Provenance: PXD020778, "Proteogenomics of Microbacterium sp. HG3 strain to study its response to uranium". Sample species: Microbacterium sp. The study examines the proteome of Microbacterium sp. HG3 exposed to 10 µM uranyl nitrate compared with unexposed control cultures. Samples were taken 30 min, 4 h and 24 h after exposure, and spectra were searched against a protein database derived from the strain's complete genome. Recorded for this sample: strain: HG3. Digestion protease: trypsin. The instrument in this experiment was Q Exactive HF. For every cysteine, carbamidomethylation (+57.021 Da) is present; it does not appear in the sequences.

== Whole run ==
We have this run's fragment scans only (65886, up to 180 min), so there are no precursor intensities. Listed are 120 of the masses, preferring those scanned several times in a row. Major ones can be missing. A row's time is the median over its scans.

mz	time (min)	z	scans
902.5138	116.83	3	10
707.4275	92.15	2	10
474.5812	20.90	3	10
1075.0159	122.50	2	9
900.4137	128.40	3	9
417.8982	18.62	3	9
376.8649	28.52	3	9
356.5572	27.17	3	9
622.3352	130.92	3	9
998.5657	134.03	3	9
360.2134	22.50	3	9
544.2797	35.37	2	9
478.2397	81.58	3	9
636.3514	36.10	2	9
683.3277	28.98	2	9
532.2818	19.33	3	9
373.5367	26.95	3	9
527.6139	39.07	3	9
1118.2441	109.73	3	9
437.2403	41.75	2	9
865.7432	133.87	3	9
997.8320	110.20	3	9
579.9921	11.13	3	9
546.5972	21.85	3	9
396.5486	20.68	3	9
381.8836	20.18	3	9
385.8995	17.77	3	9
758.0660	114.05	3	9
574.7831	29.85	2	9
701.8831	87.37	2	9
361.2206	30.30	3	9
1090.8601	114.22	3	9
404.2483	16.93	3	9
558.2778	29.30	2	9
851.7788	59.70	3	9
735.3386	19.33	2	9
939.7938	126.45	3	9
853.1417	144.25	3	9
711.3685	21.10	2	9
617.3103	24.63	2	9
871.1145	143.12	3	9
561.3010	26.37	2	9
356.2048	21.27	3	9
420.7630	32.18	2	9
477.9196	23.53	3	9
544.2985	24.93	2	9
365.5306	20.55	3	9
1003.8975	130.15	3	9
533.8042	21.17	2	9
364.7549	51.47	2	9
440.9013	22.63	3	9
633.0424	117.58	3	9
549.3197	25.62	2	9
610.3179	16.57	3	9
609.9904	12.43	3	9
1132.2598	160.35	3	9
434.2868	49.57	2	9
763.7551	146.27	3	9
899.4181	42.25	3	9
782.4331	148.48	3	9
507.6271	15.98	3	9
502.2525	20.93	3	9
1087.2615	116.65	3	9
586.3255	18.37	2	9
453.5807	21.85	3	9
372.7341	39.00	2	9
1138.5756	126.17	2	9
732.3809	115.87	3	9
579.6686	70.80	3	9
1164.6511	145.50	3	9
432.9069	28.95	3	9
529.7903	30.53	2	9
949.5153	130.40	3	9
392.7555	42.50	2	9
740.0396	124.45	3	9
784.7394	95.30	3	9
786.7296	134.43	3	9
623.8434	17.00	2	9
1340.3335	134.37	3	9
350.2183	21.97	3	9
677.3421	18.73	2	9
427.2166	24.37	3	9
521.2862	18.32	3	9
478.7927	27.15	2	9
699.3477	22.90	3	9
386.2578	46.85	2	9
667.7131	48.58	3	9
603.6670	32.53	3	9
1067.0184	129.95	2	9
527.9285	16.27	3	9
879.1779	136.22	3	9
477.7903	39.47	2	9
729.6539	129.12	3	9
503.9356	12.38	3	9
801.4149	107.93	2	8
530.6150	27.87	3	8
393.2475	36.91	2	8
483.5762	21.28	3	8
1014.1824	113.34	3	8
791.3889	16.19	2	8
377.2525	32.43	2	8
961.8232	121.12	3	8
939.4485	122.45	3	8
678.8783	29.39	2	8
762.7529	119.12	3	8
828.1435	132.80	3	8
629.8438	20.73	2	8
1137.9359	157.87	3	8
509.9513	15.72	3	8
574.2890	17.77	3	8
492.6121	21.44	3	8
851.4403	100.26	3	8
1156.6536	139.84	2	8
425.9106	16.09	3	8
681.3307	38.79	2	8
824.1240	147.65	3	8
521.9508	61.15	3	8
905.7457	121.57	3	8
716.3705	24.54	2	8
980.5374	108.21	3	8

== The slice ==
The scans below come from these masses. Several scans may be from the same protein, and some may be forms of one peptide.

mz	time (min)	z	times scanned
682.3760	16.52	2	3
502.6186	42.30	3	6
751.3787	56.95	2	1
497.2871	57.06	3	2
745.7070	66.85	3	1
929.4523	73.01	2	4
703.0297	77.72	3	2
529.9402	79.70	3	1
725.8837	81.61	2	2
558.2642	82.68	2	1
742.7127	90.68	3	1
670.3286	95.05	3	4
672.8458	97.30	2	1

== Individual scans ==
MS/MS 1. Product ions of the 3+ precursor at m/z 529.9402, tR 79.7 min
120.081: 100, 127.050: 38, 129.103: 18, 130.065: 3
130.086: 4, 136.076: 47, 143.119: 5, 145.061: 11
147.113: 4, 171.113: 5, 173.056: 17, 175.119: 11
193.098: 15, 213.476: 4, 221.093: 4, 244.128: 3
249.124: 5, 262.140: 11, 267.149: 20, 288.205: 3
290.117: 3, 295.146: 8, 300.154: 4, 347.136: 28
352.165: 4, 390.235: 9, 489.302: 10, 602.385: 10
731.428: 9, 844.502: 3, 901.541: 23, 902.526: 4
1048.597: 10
Proposed peptide: GDGYFFGIELVKDK (0.99)
Peak identities:
Imm-F 120.081
y1-18 129.103
y1-17 130.086
Imm-Y 136.076
internal-GI-28 143.119
a2 145.061
y1 147.113
internal-GI 171.113
b2 173.056
internal-GY-28 193.098
internal-GY 221.093
y2-18 244.128
y2 262.140
internal-FF-28 267.149
internal-FF 295.146
internal-GIE 300.154
internal-FFG 352.165
y3 390.235
y4 489.302
y5 602.385
y6 731.428
y7 844.502
y8 901.541
y9 1048.597

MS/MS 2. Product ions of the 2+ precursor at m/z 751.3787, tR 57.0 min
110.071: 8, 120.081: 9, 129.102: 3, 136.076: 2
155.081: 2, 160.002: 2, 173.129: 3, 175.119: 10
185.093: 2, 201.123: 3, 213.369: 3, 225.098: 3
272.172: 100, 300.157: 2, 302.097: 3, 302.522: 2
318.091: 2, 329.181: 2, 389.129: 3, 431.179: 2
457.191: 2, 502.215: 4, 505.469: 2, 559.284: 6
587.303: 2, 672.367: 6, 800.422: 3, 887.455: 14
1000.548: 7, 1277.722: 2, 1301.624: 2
Proposed peptide: LSDDALSQITADPR (0.99)
Peak identities:
a2 173.129
y1 175.119
b2 201.123
y2 272.172
internal-DAL 300.157
internal-DDA 302.097
internal-SDD 318.091
internal-LSQ 329.181
internal-SDDA 389.129
b4 431.179
b5 502.215
y5 559.284
y6 672.367
y7 800.422
y8 887.455
y9 1000.548
y12 1301.624

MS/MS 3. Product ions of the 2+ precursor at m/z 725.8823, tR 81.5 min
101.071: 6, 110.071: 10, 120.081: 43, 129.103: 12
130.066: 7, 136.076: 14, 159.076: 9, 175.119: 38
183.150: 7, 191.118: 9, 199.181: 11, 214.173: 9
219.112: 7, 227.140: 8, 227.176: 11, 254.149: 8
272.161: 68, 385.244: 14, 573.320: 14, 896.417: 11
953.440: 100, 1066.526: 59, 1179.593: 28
Proposed peptide: SAILLGCYGLMPR (0.99)
Peak identities:
Imm-Y 136.076
b2 159.076
y1 175.119
internal-IL-28 199.181
internal-IL 227.176
b3-18 254.149
b3 272.161
b4 385.244
y5 573.320
y7 896.417
y8 953.440
y9 1066.526
b11 1179.593

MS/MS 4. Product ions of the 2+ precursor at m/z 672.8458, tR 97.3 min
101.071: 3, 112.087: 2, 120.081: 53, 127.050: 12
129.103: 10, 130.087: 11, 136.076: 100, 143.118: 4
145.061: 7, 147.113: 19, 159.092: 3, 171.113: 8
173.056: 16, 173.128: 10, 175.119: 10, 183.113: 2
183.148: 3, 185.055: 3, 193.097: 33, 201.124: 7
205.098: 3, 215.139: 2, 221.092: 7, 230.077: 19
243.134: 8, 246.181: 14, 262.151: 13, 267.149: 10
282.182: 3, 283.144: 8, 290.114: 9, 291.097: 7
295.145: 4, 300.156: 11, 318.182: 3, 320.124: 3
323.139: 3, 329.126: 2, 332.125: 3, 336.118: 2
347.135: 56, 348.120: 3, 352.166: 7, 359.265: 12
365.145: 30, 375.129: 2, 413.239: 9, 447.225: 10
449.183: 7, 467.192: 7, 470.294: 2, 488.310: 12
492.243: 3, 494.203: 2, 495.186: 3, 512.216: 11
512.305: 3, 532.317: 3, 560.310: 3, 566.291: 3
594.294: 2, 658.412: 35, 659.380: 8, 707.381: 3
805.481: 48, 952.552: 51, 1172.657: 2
Compared with scan 1, the neutral mass is about 243.12 Da lighter. The peaks in common include scan 1's b2 and y1. Moved by the same mass: that scan's y4 to 246.181 (y2 here), y5 to 359.265 (y3 here), y6 to 488.310 (y4 here), y8 to 658.412 (y6 here), y9 to 805.481 (y7 here).
Proposed peptide: GDGYFFGIELVK (0.99)
Peak identities:
Imm-F 120.081
y1-18 129.103
y1-17 130.087
Imm-Y 136.076
internal-GI-28 143.118
a2 145.061
y1 147.113
internal-GI 171.113
b2 173.056
internal-GY-28 193.097
internal-FG 205.098
internal-IE-28 215.139
internal-GY 221.092
b3 230.077
internal-IE 243.134
y2 246.181
internal-FF-28 267.149
internal-FF 295.145
internal-GIE 300.156
internal-FGI 318.182
internal-DGY 336.118
internal-FFG 352.166
y3 359.265
b4-18 375.129
internal-GIEL 413.239
internal-FGIE 447.225
y4-18 470.294
y4 488.310
y6 658.412
y7 805.481
y8 952.552

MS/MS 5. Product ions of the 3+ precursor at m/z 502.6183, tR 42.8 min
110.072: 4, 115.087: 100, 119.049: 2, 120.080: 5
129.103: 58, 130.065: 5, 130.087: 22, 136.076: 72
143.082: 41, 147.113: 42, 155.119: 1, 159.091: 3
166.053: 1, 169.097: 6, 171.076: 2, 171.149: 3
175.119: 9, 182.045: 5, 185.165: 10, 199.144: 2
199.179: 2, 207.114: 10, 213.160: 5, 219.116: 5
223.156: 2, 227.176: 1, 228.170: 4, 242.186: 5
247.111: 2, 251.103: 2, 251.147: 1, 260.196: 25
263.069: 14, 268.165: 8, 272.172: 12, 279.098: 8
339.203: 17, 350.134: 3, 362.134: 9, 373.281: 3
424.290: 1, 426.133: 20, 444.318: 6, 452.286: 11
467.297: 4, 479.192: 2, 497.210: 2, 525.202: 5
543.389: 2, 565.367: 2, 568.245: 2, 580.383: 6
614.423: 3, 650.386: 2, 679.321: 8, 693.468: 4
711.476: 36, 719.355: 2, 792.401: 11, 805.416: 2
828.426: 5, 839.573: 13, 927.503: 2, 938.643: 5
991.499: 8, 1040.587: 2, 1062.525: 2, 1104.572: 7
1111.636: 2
Proposed peptide: AAYDM[Oxidation]VKPAVAIIK (0.99)
Peak identities:
a2 115.087
y1-18 129.103
y1-17 130.087
Imm-Y 136.076
b2 143.082
y1 147.113
internal-PA 169.097
internal-II-28 199.179
internal-M[Oxidation]V-28 219.116
internal-II 227.176
internal-VK 228.170
y2-18 242.186
internal-M[Oxidation]V 247.111
internal-YD-28 251.103
y2 260.196
internal-DM[Oxidation] 263.069
internal-PAV 268.165
internal-YD 279.098
internal-PAVA 339.203
internal-AYD 350.134
y3 373.281
internal-YDM[Oxidation] 426.133
y4 444.318
internal-PAVAI 452.286
internal-YDM[Oxidation]V 525.202
y5 543.389
internal-PAVAII 565.367
y6 614.423
y7 711.476
b8-64 828.426
y8 839.573
y9 938.643
b10 1062.525

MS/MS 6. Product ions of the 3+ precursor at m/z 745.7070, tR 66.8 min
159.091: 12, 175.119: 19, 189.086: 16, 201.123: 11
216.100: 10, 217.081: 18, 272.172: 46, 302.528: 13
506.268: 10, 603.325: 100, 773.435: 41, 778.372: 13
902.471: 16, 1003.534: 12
Proposed peptide: SEDPIHVGPVSNTEGLPSFPR (0.90)
Peak identities:
y1 175.119
a2 189.086
internal-NT 216.100
b2 217.081
y2 272.172
y4 506.268
y5 603.325
y7 773.435
b7 778.372
y8 902.471
y9 1003.534

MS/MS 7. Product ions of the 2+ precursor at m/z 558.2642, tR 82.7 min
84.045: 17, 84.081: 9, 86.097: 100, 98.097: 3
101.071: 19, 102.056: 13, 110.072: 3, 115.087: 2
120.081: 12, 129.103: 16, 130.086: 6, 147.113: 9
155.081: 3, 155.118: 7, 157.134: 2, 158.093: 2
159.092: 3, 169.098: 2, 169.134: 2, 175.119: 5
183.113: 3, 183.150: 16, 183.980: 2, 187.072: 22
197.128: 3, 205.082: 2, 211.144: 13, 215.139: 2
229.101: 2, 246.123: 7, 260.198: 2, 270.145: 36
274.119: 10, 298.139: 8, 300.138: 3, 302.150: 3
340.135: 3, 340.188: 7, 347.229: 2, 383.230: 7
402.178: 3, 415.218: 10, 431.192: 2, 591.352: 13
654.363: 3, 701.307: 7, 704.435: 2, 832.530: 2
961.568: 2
Proposed peptide: SWQPMAPLEG (0.90)
Peak identities:
Imm-E-18 84.045
Imm-L/I 86.097
Imm-Q 101.071
Imm-E 102.056
Imm-W 159.092
y2-18 187.072
y2 205.082
a2 246.123
b2 274.119
internal-PMA 300.138
internal-PLE 340.188
b3 402.178
y4 415.218
b6 701.307

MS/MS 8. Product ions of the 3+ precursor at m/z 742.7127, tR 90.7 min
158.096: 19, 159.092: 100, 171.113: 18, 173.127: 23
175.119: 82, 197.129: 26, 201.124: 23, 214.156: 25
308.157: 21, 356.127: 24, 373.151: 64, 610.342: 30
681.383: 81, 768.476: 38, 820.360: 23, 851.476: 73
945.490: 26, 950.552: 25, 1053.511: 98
Proposed peptide: WADITGM[Oxidation]TAAELVAVAGAHAVR (0.90)
Peak identities:
Imm-W 159.092
internal-VA 171.113
y1 175.119
b3 373.151
y6 610.342
y7 681.383
y9 851.476
y10 950.552

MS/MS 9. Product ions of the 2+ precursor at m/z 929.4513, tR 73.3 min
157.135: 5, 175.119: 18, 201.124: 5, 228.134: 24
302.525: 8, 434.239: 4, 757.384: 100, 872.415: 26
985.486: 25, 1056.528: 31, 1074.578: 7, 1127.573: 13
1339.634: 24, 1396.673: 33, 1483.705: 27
Proposed peptide: GGIFSGPDAALDPEEQVR (0.99)
Peak identities:
y1 175.119
b3 228.134
y6 757.384
y7 872.415
y8 985.486
y9 1056.528
y10 1127.573
y12 1339.634
y13 1396.673
y14 1483.705

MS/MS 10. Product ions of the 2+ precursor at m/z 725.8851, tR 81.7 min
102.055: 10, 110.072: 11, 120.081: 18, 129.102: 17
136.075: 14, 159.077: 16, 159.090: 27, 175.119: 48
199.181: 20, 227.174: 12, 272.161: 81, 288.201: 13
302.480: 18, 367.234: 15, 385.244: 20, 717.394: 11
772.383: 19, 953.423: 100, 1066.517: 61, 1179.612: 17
The same precursor as scan 3 and at about the same time. Recurring here: that scan's b2, b3, b4, y1 and y9.
Proposed peptide: SAILLGCYGLMPR (0.90)
Peak identities:
Imm-Y 136.075
b2 159.077
y1 175.119
internal-IL-28 199.181
internal-IL 227.174
b3 272.161
b4-18 367.234
b4 385.244
y9 1066.517

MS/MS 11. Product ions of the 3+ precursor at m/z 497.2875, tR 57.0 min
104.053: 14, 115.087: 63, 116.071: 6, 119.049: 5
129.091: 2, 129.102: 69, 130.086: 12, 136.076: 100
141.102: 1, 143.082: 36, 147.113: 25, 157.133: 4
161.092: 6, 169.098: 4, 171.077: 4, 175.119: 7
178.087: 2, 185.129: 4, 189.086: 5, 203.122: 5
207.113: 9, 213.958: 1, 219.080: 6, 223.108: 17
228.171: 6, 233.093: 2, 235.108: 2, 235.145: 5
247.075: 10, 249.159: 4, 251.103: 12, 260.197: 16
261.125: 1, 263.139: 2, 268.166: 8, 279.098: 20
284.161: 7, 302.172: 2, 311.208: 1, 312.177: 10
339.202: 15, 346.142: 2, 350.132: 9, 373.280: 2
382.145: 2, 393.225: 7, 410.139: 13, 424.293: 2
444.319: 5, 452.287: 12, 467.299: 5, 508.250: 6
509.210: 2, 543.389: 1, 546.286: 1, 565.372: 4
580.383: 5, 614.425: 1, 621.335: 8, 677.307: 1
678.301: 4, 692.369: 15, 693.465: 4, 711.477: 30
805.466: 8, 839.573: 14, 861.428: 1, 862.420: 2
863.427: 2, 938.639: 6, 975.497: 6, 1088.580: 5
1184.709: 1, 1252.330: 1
Compared with scan 5, the neutral mass is about 15.99 Da lighter. The peaks in common include that scan's y2, y3, y4, y5, y6, y7, y8 and y9.
Proposed peptide: AAYDMVKPAVAIIK (0.98)
Peak identities:
Imm-M 104.053
a2 115.087
y1-18 129.102
y1-17 130.086
Imm-Y 136.076
internal-PA-28 141.102
b2 143.082
y1 147.113
internal-AI-28 157.133
internal-PA 169.098
internal-AI 185.129
internal-AY-28 207.113
internal-DM-28 219.080
internal-VK 228.171
internal-AY 235.108
internal-DM 247.075
internal-YD-28 251.103
y2 260.197
internal-PAV 268.166
internal-YD 279.098
internal-PAVA 339.202
internal-DMV 346.142
internal-AYD 350.132
y3 373.280
internal-YDM 410.139
y4 444.319
internal-PAVAI 452.287
internal-YDMV 509.210
y5 543.389
internal-PAVAII 565.372
y6 614.425
y7 711.477
y8 839.573
y9 938.639
y11 1184.709

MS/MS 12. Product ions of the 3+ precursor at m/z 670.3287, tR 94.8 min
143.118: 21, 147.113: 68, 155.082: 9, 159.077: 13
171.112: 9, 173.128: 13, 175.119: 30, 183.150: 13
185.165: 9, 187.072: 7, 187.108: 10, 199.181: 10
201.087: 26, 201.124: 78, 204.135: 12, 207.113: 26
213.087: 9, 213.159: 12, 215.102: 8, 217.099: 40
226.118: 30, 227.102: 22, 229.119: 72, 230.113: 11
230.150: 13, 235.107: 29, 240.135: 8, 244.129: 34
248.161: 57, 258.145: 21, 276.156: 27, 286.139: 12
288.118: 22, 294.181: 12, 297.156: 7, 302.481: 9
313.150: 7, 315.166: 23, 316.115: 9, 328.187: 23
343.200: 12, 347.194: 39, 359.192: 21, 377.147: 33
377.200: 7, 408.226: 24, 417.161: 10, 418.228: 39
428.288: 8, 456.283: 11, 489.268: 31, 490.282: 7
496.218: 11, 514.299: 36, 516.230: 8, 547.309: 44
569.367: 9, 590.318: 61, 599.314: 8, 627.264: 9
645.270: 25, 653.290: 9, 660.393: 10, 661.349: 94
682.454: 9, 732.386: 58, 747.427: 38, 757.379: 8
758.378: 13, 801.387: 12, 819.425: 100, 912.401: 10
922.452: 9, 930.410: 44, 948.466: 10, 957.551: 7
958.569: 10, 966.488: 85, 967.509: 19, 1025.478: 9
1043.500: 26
Proposed peptide: VETDAELDGIFSAATAAAEK (0.99)
Peak identities:
internal-GI-28 143.118
y1 147.113
internal-SA 159.077
internal-GI 171.112
internal-DA 187.072
internal-AE 201.087
a2 201.124
internal-FS-28 207.113
internal-FS-18 217.099
internal-AAT-18 226.118
b2 229.119
internal-SAA 230.113
internal-FS 235.107
internal-AAT 244.129
y2-18 258.145
y2 276.156
internal-LDG 286.139
internal-TDA 288.118
internal-AATA 315.166
internal-DAE 316.115
y3 347.194
internal-ETDA 417.161
y4 418.228
y5 489.268
b5 516.230
y6 590.318
b6-18 627.264
b6 645.270
y7 661.349
y8 732.386
y9 819.425
b9-18 912.401
b9 930.410
y10-18 948.466
y10 966.488
b10-18 1025.478
b10 1043.500

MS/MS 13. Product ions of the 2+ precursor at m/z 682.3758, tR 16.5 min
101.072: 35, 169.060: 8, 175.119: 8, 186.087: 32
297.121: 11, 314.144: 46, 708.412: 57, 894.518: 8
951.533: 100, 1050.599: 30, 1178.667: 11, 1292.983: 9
Proposed peptide: GQQVGSVPVHSLR (0.99)
Peak identities:
Imm-Q 101.072
b2-17 169.060
y1 175.119
b2 186.087
b3-17 297.121
b3 314.144
y6 708.412
y8 894.518
y9 951.533
y10 1050.599
y11 1178.667

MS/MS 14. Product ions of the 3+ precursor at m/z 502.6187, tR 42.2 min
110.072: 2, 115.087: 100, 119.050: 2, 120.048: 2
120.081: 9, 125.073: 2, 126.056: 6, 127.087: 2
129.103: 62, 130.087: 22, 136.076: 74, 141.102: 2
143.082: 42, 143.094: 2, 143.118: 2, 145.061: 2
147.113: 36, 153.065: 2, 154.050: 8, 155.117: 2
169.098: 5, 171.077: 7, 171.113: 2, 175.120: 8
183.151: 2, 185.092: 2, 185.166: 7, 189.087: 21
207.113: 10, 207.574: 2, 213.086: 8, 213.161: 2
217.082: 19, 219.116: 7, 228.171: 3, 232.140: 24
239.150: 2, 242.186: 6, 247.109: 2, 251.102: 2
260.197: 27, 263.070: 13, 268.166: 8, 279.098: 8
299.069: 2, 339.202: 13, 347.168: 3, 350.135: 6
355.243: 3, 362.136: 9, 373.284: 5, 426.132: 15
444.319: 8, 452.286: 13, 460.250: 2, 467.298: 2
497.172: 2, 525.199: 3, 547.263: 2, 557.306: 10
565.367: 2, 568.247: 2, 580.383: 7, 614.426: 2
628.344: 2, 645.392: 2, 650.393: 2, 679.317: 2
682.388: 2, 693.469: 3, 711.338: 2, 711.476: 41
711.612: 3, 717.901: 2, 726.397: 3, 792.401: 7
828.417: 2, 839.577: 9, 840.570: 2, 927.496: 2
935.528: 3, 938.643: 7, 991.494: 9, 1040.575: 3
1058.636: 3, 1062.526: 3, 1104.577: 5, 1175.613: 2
The same precursor as scan 5. The peaks in common include scan 5's y1, y2, y3, y4, y6, y7, y8 and y9.
Proposed peptide: AAYDM[Oxidation]VKPAVAIIK (0.99)
Peak identities:
a2 115.087
b2-18 125.073
y1-18 129.103
y1-17 130.087
Imm-Y 136.076
internal-PA-28 141.102
b2 143.082
internal-AV-28 143.118
y1 147.113
internal-PA 169.098
internal-AV 171.113
internal-M[Oxidation]V-28 219.116
internal-VK 228.171
y2-18 242.186
internal-M[Oxidation]V 247.109
internal-YD-28 251.102
y2 260.197
internal-DM[Oxidation] 263.070
internal-PAV 268.166
internal-YD 279.098
internal-PAVA 339.202
internal-AYD 350.135
internal-DM[Oxidation]V 362.136
y3 373.284
internal-YDM[Oxidation] 426.132
y4 444.319
internal-PAVAI 452.286
internal-AYDM[Oxidation] 497.172
internal-YDM[Oxidation]V 525.199
internal-PAVAII 565.367
y6 614.426
y12-64^2+ 650.393
y12^2+ 682.388
y7 711.476
y13^2+ 717.901
y8 839.577
y9 938.643
b10 1062.526
Likely interfering peptide: SEVVRPPLAPLDGR, 3+, precursor 502.62. Ions: y1 175.120, b2 217.082, y2 232.140, y3 347.168, y4 460.250, y5 557.306, y6 628.344, y9 935.528

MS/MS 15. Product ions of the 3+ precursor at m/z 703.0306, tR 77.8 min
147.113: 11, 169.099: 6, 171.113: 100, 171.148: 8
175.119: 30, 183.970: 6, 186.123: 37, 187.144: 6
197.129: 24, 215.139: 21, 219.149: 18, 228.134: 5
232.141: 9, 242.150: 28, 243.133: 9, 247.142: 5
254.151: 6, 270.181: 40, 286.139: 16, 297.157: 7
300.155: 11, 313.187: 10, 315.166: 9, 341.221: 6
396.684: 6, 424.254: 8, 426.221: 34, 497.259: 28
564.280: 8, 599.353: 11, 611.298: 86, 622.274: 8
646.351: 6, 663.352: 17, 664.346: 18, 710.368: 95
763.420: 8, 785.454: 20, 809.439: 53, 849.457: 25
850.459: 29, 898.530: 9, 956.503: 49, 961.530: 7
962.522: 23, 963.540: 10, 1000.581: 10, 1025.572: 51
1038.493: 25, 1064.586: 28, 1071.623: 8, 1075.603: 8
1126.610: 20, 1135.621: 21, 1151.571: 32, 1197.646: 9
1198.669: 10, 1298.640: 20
Proposed peptide: GKEYFDGLAGLFVVNAGHGR (0.99)
Peak identities:
b2-17 169.099
internal-GL 171.113
y1 175.119
b2 186.123
internal-FV-28 219.149
y2 232.141
internal-GLA 242.150
internal-FV 247.142
internal-DGL 286.139
b3-18 297.157
internal-VVN 313.187
b3 315.166
y4 426.221
y5 497.259
y6 611.298
y7 710.368
y8 809.439
y9 956.503
b10 1038.493
y11 1126.610
b11 1151.571
y12 1197.646
b12 1298.640

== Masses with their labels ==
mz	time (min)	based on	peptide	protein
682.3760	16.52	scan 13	GQQVGSVPVHSLR	-
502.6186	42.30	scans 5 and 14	AAYDM[Oxidation]VKPAVAIIK	-
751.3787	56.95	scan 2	LSDDALSQITADPR	-
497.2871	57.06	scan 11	AAYDMVKPAVAIIK	-
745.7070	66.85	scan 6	SEDPIHVGPVSNTEGLPSFPR	-
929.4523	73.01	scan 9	GGIFSGPDAALDPEEQVR	-
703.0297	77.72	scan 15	GKEYFDGLAGLFVVNAGHGR	Aspartate aminotransferase family protein (A0ACD4B3P0)
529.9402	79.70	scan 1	GDGYFFGIELVKDK	Aspartate aminotransferase family protein (A0ACD4B3P0)
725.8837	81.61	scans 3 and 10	SAILLGCYGLMPR	-
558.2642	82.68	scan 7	SWQPMAPLEG	-
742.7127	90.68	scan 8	WADITGM[Oxidation]TAAELVAVAGAHAVR	-
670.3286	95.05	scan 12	VETDAELDGIFSAATAAAEK	-
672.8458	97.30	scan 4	GDGYFFGIELVK	Aspartate aminotransferase family protein (A0ACD4B3P0)

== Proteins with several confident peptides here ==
- Scans 1, 4 and 15: 3 peptides of Aspartate aminotransferase family protein (NMQ05_13265, A0ACD4B3P0, Microbacterium maritypicum). These scans cover residues 52-71 and 380-393 of its 464 residues.